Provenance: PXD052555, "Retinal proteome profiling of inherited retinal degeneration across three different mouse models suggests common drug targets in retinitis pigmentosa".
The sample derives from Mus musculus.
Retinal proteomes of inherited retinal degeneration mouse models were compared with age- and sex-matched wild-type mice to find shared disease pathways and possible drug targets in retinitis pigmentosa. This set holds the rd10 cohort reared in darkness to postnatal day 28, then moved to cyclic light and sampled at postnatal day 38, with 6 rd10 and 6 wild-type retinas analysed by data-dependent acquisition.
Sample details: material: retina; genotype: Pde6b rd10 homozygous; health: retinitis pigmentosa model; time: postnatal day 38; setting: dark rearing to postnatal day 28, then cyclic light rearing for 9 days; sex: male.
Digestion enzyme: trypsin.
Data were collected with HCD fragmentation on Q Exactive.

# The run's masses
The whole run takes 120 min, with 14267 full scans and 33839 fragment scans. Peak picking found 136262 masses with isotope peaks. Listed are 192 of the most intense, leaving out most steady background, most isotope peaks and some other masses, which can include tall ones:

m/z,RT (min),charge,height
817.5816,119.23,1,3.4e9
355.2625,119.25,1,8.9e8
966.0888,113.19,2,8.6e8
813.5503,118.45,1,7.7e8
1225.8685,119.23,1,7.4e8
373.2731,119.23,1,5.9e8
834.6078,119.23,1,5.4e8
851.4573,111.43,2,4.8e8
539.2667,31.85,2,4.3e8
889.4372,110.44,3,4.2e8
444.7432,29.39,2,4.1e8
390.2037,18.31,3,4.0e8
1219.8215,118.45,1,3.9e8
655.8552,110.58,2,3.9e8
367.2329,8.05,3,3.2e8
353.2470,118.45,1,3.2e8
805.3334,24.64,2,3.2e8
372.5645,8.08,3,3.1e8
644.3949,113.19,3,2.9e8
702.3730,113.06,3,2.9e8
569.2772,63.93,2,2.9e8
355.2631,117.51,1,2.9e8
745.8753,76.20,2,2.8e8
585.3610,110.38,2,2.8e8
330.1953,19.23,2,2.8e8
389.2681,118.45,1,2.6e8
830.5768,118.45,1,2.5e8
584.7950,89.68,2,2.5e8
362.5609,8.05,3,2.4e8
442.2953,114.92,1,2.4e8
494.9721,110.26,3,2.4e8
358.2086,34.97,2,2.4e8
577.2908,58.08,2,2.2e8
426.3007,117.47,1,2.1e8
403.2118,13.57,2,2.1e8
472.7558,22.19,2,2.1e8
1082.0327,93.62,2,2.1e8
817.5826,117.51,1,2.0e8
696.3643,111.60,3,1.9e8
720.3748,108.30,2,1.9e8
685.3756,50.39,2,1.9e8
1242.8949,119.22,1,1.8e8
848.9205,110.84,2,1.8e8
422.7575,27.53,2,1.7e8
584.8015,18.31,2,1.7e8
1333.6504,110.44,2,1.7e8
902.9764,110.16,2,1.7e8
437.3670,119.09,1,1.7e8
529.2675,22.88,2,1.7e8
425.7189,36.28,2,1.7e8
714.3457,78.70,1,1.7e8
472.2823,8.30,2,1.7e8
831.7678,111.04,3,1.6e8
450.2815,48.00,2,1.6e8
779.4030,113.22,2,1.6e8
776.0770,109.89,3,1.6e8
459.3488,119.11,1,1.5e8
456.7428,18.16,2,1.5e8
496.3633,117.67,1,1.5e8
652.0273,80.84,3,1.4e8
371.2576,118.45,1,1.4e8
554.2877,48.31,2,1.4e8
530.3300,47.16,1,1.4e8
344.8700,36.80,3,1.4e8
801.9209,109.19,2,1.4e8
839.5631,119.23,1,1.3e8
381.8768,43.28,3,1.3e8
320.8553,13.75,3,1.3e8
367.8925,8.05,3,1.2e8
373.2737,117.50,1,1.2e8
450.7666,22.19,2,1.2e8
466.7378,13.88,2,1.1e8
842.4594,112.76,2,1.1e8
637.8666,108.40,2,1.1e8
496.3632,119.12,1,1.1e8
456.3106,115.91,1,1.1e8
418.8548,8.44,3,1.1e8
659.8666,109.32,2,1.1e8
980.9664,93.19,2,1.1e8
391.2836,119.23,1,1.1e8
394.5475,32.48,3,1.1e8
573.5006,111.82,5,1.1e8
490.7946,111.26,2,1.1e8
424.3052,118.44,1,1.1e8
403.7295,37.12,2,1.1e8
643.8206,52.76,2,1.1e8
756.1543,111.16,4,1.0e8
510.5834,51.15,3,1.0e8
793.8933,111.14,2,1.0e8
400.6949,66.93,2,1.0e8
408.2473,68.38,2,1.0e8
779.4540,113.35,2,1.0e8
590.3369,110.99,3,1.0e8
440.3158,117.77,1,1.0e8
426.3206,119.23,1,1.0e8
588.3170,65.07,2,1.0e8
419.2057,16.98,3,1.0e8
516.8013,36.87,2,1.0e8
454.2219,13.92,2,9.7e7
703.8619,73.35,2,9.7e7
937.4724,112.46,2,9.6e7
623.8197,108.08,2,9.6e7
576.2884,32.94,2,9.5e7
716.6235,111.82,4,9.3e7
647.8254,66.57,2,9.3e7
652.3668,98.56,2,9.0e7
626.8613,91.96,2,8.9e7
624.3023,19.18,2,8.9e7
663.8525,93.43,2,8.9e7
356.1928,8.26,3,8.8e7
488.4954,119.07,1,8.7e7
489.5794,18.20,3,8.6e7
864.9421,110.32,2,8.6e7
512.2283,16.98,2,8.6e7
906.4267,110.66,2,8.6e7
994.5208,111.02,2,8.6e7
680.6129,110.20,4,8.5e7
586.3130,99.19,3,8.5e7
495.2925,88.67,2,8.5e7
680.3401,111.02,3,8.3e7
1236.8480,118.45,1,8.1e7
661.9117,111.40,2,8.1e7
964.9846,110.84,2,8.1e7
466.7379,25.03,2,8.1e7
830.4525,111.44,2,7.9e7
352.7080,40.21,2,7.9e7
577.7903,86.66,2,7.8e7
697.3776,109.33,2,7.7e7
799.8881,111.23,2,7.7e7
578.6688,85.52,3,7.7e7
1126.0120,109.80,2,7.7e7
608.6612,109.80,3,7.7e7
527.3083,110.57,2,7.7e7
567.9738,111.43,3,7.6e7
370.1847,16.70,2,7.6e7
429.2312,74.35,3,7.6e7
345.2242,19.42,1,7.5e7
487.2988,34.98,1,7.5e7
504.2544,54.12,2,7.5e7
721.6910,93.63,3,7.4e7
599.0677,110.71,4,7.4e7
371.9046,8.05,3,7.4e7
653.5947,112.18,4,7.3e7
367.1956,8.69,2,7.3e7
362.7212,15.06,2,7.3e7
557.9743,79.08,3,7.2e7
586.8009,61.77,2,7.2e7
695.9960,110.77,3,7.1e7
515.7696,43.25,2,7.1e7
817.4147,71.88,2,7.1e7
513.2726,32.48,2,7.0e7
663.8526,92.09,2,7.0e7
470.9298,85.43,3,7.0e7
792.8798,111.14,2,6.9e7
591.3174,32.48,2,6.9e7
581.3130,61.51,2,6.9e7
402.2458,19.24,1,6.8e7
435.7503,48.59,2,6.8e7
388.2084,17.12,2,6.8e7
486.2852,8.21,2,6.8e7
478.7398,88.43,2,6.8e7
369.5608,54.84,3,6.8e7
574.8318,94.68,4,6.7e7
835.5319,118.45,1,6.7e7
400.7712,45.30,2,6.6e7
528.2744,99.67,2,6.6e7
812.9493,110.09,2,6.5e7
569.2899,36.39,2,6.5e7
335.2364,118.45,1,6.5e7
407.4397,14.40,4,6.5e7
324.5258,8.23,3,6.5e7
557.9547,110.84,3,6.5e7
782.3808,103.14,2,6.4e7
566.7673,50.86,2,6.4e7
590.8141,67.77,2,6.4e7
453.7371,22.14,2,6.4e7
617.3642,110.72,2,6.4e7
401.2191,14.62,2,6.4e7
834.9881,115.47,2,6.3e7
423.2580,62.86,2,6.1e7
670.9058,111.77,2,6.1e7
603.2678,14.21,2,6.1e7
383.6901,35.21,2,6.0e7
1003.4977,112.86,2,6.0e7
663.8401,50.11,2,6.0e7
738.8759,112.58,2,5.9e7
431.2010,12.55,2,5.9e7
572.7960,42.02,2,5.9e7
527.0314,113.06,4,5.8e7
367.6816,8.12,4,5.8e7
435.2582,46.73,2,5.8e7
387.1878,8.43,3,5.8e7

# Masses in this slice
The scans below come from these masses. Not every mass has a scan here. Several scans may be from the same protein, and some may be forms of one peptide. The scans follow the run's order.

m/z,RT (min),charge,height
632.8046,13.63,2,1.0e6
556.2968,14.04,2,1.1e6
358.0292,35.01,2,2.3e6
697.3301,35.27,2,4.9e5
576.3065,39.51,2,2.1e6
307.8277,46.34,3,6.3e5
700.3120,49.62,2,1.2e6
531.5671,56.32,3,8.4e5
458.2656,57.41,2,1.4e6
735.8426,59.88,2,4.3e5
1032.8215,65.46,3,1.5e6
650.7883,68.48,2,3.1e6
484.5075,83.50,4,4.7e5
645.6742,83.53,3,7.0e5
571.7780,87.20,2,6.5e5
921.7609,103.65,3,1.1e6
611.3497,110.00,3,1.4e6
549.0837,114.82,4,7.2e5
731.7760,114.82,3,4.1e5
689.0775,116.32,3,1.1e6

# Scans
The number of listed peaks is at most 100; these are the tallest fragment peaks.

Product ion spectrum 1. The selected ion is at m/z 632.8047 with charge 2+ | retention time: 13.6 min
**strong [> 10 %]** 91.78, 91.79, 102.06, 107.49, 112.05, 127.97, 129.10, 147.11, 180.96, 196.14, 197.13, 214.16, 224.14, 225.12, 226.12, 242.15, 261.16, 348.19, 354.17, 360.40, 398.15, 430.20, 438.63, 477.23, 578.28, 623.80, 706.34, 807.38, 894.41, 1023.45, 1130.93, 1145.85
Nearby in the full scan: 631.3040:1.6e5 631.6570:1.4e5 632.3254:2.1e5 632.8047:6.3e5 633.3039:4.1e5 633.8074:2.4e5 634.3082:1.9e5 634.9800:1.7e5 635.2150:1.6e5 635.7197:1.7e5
Proposed peptide: QLESTQTESNK
Estimated confidence: very high
Assigned peaks: 102.06 [Imm-E]; 129.10 [y1-18]; 147.11 [y1]; 214.16 [a2]; 224.14 [b2-18]; 225.12 [b2-17]; 242.15 [b2]; 261.16 [y2]; 348.19 [y3]; 354.17 [b3-17]; 477.23 [y4]; 578.28 [y5]; 623.80 [prec-18(2+)]; 706.34 [y6]; 807.38 [y7]; 894.41 [y8]; 1023.45 [y9]

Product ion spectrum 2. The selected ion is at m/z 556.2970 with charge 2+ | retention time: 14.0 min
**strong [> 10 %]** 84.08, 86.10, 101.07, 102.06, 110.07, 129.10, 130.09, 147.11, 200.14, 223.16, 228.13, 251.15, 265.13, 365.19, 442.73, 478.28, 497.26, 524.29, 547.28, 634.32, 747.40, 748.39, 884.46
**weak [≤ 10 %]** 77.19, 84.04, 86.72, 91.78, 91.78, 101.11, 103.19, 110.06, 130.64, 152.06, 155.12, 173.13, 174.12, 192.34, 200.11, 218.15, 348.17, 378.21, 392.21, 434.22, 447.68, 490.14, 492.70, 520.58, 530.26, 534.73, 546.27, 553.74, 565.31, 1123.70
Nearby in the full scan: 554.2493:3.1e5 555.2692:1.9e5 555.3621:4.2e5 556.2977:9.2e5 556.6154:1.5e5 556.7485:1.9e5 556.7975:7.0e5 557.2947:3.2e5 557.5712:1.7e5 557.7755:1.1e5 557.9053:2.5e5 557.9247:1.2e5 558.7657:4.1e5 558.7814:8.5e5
Proposed peptide: [Carbamidomethyl]-AVHLSSGGQAK
Estimated confidence: moderate
Assigned peaks: 84.04 [Imm-Q-17]; 84.08 [Imm-K-17]; 86.10 [Imm-L/I]; 101.07 [a1]; 101.11 [Imm-K]; 110.07 [Imm-H]; 129.10 [y1-18]; 130.09 [y1-17]; 147.11 [y1]; 200.14 [a2]; 218.15 [y2]; 223.16 [internal-HL-28]; 228.13 [b2]; 251.15 [internal-HL]; 365.19 [b3]; 434.22 [y9-17(2+)]; 442.73 [y9(2+)]; 478.28 [b4]; 530.26 [y6-17]; 547.28 [y6]; 565.31 [b5]; 634.32 [y7]; 747.40 [y8]; 884.46 [y9]

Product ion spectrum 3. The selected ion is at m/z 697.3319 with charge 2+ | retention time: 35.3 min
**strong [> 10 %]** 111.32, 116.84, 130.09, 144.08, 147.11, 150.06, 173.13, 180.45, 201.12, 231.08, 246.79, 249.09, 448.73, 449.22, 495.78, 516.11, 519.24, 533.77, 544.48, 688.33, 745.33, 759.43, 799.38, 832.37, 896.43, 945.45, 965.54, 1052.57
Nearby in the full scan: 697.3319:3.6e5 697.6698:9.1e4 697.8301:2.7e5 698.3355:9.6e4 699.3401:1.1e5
Proposed peptide: TVTM[Oxidation]ISPEDEQK
Estimated confidence: very high
Assigned peaks: 130.09 [y1-17]; 147.11 [y1]; 173.13 [a2]; 201.12 [b2]; 231.08 [internal-TM[Oxidation]-18]; 249.09 [internal-TM[Oxidation]]; 519.24 [y4]; 688.33 [prec-18(2+)]; 745.33 [y6]; 832.37 [y7]; 945.45 [y8]

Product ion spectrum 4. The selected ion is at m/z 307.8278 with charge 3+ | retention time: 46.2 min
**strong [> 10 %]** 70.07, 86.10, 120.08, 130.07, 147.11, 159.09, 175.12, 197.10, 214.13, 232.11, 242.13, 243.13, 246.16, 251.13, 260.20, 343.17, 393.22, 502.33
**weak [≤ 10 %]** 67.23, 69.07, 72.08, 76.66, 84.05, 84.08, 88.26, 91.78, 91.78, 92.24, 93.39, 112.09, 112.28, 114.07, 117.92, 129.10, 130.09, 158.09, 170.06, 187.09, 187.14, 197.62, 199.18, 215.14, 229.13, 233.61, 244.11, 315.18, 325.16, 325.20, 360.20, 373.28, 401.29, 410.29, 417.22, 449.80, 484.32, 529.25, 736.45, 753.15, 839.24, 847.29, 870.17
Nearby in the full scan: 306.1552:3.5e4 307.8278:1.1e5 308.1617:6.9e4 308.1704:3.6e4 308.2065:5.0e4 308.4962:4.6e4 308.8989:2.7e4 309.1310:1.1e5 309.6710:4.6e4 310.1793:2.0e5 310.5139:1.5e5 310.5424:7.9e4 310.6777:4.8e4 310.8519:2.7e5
Proposed peptide: GREWFAR
Estimated confidence: very high
Assigned peaks: 84.05 [Imm-E-18]; 112.09 [Imm-R-17]; 120.08 [Imm-F]; 158.09 [y1-17]; 159.09 [Imm-W]; 175.12 [y1]; 197.10 [b2-17]; 214.13 [b2]; 229.13 [y2-17]; 246.16 [y2]; 315.18 [a3]; 325.16 [b3-18]; 343.17 [b3]; 393.22 [y3]; 529.25 [b4]

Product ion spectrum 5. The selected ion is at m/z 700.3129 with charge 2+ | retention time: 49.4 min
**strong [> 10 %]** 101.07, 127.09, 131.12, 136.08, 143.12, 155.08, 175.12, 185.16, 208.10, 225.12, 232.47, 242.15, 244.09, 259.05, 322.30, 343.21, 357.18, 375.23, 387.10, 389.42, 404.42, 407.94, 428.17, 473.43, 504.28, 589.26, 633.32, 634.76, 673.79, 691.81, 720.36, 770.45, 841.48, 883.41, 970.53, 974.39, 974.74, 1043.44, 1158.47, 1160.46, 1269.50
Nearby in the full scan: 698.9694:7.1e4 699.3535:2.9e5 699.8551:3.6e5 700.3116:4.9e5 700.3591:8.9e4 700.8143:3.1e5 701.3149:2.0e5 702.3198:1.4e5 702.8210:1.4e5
Proposed peptide: IQDC[Carbamidomethyl]YSEESIR
Estimated confidence: very high
Assigned peaks: 101.07 [Imm-Q]; 136.08 [Imm-Y]; 175.12 [y1]; 225.12 [b2-17]; 242.15 [b2]; 244.09 [internal-QD]; 357.18 [b3]; 375.23 [y3]; 504.28 [y4]; 633.32 [y5]; 634.76 [y10-18(2+)]; 691.81 [prec-17(2+)]; 720.36 [y6]; 883.41 [y7]; 1043.44 [y8]; 1158.47 [y9]; 1269.50 [y10-17]
Further peaks fit a co-eluting peptide: GPGSEEAATAALPAR, 2+, precursor 699.35. Ions: 155.08 [b2]; 343.21 [y3]; 770.45 [y8]; 841.48 [y9]; 970.53 [y10]

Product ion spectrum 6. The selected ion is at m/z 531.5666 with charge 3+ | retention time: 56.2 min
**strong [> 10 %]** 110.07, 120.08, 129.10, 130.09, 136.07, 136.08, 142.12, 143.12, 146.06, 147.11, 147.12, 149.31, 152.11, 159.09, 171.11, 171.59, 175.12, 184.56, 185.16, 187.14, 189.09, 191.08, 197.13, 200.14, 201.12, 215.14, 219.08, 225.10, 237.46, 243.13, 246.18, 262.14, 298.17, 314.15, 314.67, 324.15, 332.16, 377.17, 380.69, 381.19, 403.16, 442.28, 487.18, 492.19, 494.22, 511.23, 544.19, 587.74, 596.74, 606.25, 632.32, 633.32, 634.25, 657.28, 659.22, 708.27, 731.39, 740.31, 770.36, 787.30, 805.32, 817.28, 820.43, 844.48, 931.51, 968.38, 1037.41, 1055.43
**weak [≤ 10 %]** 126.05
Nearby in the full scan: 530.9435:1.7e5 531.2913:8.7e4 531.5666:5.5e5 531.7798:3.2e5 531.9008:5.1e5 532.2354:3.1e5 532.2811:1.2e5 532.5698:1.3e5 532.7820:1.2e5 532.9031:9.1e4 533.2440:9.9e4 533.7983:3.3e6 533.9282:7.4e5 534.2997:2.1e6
Proposed peptide: LTWHSYPSEDDDK
Estimated confidence: very high
Assigned peaks: 110.07 [Imm-H]; 129.10 [y1-18]; 130.09 [y1-17]; 136.08 [Imm-Y]; 147.11 [y1]; 159.09 [Imm-W]; 187.14 [a2]; 189.09 [y3(2+)]; 197.13 [b2-18]; 215.14 [b2]; 225.10 [internal-HS]; 262.14 [y2]; 324.15 [internal-WH]; 377.17 [y3]; 403.16 [y7(2+)]; 492.19 [y4]; 544.19 [internal-PSEDD]; 587.74 [y10-18(2+)]; 596.74 [y10(2+)]; 657.28 [b11-18(2+)]; 659.22 [internal-PSEDDD]; 708.27 [y6]; 740.31 [y12(2+)]; 770.36 [b6-18]; 787.30 [y7-18]; 805.32 [y7]; 968.38 [y8]; 1037.41 [y9-18]; 1055.43 [y9]

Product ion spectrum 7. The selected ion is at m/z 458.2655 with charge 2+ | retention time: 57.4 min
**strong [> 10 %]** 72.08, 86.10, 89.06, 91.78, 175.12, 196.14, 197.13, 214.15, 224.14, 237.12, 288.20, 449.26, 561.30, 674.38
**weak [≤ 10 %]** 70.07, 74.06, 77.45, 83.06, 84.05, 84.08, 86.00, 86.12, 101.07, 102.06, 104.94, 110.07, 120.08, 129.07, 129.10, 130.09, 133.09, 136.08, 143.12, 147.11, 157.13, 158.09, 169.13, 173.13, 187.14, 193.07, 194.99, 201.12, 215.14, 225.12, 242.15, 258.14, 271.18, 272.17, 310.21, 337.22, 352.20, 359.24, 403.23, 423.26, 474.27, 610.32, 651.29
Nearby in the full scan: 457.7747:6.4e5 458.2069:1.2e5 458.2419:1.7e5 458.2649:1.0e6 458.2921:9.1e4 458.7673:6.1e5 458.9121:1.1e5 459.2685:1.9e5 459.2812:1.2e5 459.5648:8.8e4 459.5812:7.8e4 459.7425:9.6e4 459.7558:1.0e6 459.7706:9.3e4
Proposed peptide: QILSADLR
Estimated confidence: very high
Assigned peaks: 84.05 [Imm-Q-17]; 86.10 [Imm-L/I]; 101.07 [a1]; 158.09 [y1-17]; 173.13 [internal-LS-28]; 175.12 [y1]; 201.12 [internal-LS]; 214.15 [a2]; 224.14 [b2-18]; 225.12 [b2-17]; 242.15 [b2]; 271.18 [y2-17]; 288.20 [y2]; 337.22 [b3-18]; 403.23 [y3]; 449.26 [prec-18(2+)]; 474.27 [y4]; 561.30 [y5]; 610.32 [b6-18]; 674.38 [y6]

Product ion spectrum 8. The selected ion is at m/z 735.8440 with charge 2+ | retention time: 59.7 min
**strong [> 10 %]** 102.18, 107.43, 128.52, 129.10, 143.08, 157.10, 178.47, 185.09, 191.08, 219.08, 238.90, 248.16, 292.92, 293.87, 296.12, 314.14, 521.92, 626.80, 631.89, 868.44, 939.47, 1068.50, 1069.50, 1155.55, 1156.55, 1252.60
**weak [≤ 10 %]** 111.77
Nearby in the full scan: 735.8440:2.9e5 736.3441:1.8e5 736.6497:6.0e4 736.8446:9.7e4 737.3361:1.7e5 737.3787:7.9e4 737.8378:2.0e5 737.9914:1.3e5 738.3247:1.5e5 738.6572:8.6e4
Proposed peptide: SMPSEASEQYLTK
Estimated confidence: very high
Assigned peaks: 129.10 [y1-18]; 157.10 [internal-PS-28]; 185.09 [internal-PS]; 191.08 [a2]; 219.08 [b2]; 248.16 [y2]; 296.12 [internal-PSE-18]; 314.14 [internal-PSE]; 626.80 [y11(2+)]; 868.44 [y7]; 939.47 [y8]; 1068.50 [y9]; 1069.50 [y9 M+1]; 1155.55 [y10]; 1156.55 [y10 M+1]; 1252.60 [y11]

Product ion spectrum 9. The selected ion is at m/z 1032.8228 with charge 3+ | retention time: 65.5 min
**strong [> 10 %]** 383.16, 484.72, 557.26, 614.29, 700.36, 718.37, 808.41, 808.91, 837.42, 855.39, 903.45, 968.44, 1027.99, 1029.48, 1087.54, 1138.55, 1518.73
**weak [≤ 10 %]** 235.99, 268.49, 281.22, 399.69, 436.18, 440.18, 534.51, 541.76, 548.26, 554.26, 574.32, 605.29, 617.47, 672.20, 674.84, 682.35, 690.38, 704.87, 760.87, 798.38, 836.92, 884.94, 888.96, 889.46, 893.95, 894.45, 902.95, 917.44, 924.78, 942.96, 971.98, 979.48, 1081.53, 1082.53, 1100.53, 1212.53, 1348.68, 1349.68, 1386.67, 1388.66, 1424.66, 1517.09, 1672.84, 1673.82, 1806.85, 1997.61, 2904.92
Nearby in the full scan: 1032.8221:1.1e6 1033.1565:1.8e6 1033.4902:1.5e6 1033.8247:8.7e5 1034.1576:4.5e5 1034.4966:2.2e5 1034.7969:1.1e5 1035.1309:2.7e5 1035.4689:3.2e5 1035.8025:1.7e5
Proposed peptide: unassigned

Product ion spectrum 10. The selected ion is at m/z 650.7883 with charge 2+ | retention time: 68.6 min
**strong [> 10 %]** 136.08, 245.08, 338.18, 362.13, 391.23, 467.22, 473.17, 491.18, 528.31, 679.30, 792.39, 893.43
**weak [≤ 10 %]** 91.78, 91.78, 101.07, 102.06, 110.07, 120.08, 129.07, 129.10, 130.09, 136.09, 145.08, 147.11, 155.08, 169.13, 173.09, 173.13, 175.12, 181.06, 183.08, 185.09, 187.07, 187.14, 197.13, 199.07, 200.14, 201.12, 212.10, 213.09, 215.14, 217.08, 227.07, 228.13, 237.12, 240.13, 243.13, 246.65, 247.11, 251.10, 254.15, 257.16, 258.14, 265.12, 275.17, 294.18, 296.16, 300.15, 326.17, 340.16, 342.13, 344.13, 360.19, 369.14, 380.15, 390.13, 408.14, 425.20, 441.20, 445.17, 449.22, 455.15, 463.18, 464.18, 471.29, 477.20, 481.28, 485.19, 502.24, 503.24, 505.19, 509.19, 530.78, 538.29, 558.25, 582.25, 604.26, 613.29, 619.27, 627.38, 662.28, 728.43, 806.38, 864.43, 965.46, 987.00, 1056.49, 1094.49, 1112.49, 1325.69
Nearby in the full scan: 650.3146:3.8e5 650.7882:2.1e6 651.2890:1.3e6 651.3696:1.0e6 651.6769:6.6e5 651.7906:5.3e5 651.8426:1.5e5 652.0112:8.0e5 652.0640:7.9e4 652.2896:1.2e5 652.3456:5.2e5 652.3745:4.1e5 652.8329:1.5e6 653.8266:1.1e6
Proposed peptide: EDYTIPDEYR
Estimated confidence: very high
Assigned peaks: 102.06 [a1]; 136.08 [Imm-Y]; 175.12 [y1]; 185.09 [internal-PD-28]; 187.14 [internal-TI-28]; 197.13 [internal-TI-18]; 213.09 [internal-PD]; 215.14 [internal-TI]; 217.08 [a2]; 227.07 [b2-18]; 237.12 [internal-YT-28]; 245.08 [b2]; 247.11 [internal-YT-18]; 265.12 [internal-YT]; 326.17 [internal-IPD]; 338.18 [y2]; 340.16 [y5(2+)]; 380.15 [a3]; 390.13 [b3-18]; 408.14 [b3]; 449.22 [y3-18]; 467.22 [y3]; 491.18 [b4-18]; 505.19 [internal-PDEY]; 509.19 [b4]; 582.25 [y4]; 604.26 [b5-18]; 662.28 [y5-17]; 679.30 [y5]; 792.39 [y6]; 893.43 [y7]; 1056.49 [y8]

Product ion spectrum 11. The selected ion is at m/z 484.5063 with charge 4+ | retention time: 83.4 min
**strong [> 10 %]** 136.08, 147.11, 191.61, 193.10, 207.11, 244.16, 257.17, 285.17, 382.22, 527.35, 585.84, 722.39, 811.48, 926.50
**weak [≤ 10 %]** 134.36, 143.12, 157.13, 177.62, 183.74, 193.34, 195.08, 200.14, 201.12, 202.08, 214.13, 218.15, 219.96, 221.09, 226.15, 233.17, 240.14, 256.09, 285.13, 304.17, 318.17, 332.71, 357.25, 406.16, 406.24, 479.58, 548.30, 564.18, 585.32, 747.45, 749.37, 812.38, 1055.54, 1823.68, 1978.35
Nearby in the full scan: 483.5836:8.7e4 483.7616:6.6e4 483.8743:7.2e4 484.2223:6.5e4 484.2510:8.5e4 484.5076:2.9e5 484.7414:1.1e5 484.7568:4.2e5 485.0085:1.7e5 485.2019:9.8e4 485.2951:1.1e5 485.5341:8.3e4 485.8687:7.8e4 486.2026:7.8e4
Proposed peptide: RGAPPSSNIEDFHGLLPK
Estimated confidence: very high
Assigned peaks: 147.11 [y1]; 191.61 [b4(2+)]; 214.13 [b2]; 226.15 [y2-18]; 240.14 [b5(2+)]; 244.16 [y2]; 257.17 [a3]; 285.13 [internal-FH]; 285.17 [b3]; 318.17 [b7-18(2+)]; 332.71 [y6(2+)]; 357.25 [y3]; 382.22 [b4]; 406.24 [y7(2+)]; 527.35 [y5]; 548.30 [b6-18]; 749.37 [b8-18]; 811.48 [y7]; 926.50 [y8]; 1055.54 [y9]

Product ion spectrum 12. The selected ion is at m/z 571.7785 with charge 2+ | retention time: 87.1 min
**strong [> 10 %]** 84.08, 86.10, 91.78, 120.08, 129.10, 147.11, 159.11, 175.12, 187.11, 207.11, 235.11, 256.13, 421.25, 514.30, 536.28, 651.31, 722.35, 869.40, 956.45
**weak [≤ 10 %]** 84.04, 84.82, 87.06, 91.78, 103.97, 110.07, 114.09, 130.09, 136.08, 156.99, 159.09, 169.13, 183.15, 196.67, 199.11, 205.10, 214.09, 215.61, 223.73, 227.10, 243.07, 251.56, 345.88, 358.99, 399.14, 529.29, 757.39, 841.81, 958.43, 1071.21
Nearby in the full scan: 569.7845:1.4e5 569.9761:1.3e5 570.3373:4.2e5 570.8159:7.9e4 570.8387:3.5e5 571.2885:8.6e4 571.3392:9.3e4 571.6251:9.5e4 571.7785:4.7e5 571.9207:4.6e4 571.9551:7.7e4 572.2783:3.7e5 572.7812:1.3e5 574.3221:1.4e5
Proposed peptide: unidentified

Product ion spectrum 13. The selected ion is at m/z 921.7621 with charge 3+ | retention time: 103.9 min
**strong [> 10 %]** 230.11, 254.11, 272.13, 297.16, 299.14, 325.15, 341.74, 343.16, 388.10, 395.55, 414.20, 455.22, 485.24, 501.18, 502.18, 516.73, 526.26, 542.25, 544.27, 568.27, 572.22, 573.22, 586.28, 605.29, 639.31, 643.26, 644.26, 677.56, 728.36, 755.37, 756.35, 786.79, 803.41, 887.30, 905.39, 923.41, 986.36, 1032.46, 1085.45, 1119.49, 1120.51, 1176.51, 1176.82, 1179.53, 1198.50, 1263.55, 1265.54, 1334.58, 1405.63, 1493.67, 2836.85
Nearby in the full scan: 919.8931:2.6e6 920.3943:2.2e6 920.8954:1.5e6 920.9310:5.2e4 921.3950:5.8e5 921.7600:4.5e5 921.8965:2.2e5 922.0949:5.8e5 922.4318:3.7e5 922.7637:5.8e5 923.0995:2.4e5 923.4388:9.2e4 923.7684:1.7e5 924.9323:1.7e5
Proposed peptide: [Acetyl]-AASAAATAAASAATAASAASGSPGSGEGSAGGEK
Estimated confidence: high
Assigned peaks: 230.11 [internal-ASA]; 254.11 [b3-18]; 272.13 [b3]; 299.14 [internal-GSPG]; 325.15 [b4-18]; 343.16 [b4]; 414.20 [b5]; 485.24 [b6]; 516.73 [y12(2+)]; 568.27 [b7-18]; 586.28 [b7]; 605.29 [y7]; 639.31 [b8-18]; 728.36 [b9]; 1032.46 [y12]; 1119.49 [y13]; 1176.51 [y14]; 1263.55 [y15]; 1334.58 [y16]; 1405.63 [y17]

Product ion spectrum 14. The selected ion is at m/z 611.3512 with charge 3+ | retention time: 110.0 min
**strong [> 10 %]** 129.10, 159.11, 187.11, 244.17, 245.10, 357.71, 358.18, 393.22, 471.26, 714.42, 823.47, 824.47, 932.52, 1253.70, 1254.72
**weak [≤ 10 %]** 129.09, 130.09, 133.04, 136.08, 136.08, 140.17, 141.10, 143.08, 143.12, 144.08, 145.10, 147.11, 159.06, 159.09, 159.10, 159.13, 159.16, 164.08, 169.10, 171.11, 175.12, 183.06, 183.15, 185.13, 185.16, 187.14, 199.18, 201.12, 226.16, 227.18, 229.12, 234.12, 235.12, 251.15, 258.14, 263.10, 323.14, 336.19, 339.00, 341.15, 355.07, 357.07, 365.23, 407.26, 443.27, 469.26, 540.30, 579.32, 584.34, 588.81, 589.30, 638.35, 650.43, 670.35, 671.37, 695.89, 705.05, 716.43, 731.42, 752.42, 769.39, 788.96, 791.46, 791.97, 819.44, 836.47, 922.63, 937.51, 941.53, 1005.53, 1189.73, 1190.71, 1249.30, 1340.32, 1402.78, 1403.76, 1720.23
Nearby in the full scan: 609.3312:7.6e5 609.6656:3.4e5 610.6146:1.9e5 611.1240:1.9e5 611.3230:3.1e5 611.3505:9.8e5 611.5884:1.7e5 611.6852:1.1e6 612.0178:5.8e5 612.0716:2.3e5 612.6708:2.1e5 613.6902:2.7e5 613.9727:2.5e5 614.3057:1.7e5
Proposed peptide: SVAAIHPSLEIPM[Oxidation]LIPK
Estimated confidence: very high
Assigned peaks: 129.10 [y1-18]; 130.09 [y1-17]; 143.08 [internal-AA]; 143.12 [internal-VA-28]; 147.11 [y1]; 159.11 [a2]; 169.10 [b2-18]; 171.11 [internal-VA]; 185.13 [internal-AI]; 187.11 [b2]; 199.18 [internal-LI-28]; 201.12 [internal-SL]; 226.16 [y2-18]; 227.18 [internal-LI]; 235.12 [internal-HP]; 244.17 [y2]; 245.10 [internal-PM[Oxidation]]; 251.15 [internal-IH]; 258.14 [b3]; 357.71 [y6(2+)]; 358.18 [internal-IPM[Oxidation]]; 393.22 [internal-AAIH]; 471.26 [internal-IPM[Oxidation]L]; 540.30 [internal-PSLEI]; 579.32 [b6]; 650.43 [y6-64]; 695.89 [y12(2+)]; 714.42 [y6]; 752.42 [y13(2+)]; 823.47 [y15(2+)]; 1005.53 [b10]; 1253.70 [y11]

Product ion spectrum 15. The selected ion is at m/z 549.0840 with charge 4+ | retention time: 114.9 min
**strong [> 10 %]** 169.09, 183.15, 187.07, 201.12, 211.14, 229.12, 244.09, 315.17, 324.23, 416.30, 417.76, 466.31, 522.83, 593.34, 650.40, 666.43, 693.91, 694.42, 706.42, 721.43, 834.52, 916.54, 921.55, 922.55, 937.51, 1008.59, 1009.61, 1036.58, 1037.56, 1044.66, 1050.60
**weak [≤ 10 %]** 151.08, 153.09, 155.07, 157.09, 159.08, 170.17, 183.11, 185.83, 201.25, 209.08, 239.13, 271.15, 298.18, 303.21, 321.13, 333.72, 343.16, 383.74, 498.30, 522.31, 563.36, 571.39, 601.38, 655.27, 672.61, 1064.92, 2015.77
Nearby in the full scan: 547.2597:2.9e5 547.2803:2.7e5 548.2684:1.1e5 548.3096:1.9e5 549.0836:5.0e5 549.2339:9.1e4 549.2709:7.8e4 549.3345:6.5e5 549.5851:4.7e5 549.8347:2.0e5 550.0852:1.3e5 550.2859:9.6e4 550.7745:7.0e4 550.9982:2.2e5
Proposed peptide: IDLRPVLGEGVPILASFLRK
Estimated confidence: very high
Assigned peaks: 159.08 [internal-AS]; 183.15 [internal-PI-28]; 187.07 [internal-GE]; 201.12 [a2]; 211.14 [internal-PI]; 229.12 [b2]; 244.09 [internal-GEG]; 298.18 [b5(2+)]; 303.21 [y2]; 324.23 [internal-PIL]; 343.16 [internal-GEGV]; 416.30 [y3]; 417.76 [y7(2+)]; 466.31 [internal-LRPV]; 498.30 [b4]; 522.83 [y9(2+)]; 563.36 [y4]; 650.40 [y5]; 666.43 [a6]; 693.91 [y13(2+)]; 694.42 [b6]; 721.43 [y6]; 834.52 [y7]; 1044.66 [y9]; 1050.60 [b10]

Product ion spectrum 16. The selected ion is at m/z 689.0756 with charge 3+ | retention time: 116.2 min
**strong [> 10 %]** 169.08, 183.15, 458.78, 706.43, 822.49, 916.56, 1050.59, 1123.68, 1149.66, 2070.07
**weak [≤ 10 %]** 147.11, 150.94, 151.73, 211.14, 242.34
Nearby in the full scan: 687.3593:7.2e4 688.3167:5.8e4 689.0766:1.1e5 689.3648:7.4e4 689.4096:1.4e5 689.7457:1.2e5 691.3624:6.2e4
Relative to scan 15, this peptide measures about 128.10 Da lighter. Recurring here: that scan's b10. Shifted by that mass, divided by the ion's charge: that scan's y7 to 706.43 (y6 here), y9 to 916.56 (y8 here), y9(2+) to 458.78 (y8(2+) here).
Proposed peptide: IDLRPVLGEGVPILASFLR
Estimated confidence: low
Assigned peaks: 183.15 [internal-PI-28]; 211.14 [internal-PI]; 458.78 [y8(2+)]; 706.43 [y6]; 916.56 [y8]; 1050.59 [b10]; 1149.66 [b11]

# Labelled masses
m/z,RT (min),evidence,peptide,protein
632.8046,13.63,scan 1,QLESTQTESNK,Kif5b
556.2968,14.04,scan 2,[Carbamidomethyl]-AVHLSSGGQAK (uncertain),"Crygs, if the peptide is right"
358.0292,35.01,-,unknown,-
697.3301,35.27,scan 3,TVTM[Oxidation]ISPEDEQK,Kiaa0513
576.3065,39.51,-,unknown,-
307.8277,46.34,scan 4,GREWFAR,Kiaa0513
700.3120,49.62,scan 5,IQDC[Carbamidomethyl]YSEESIR,Scgb2b7
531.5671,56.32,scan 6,LTWHSYPSEDDDK,Cbx1
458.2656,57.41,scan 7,QILSADLR,Npepps
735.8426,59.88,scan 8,SMPSEASEQYLTK,Nrcam
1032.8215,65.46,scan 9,unknown,-
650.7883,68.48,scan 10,EDYTIPDEYR,Matr3
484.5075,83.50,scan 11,RGAPPSSNIEDFHGLLPK,Matr3
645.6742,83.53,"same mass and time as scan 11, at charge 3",RGAPPSSNIEDFHGLLPK,Matr3
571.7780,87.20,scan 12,unknown,-
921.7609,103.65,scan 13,[Acetyl]-AASAAATAAASAATAASAASGSPGSGEGSAGGEK,Trim28
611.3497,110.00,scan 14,SVAAIHPSLEIPM[Oxidation]LIPK,Prpsap2
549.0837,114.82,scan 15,IDLRPVLGEGVPILASFLRK,Cand1
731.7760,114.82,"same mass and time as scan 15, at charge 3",IDLRPVLGEGVPILASFLRK,Cand1
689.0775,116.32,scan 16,IDLRPVLGEGVPILASFLR (uncertain),"Cand1, if the peptide is right"

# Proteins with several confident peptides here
- Scans 3 and 4: 2 peptides of Uncharacterized protein KIAA0513 (Kiaa0513, Q8R0A7). These scans cover residues 132-138 and 270-281 of its 407 residues.
- Scans 10 and 11: 2 peptides of Matrin-3 (Matr3, Q8K310). These scans cover residues 270-287 and 770-779 of its 846 residues.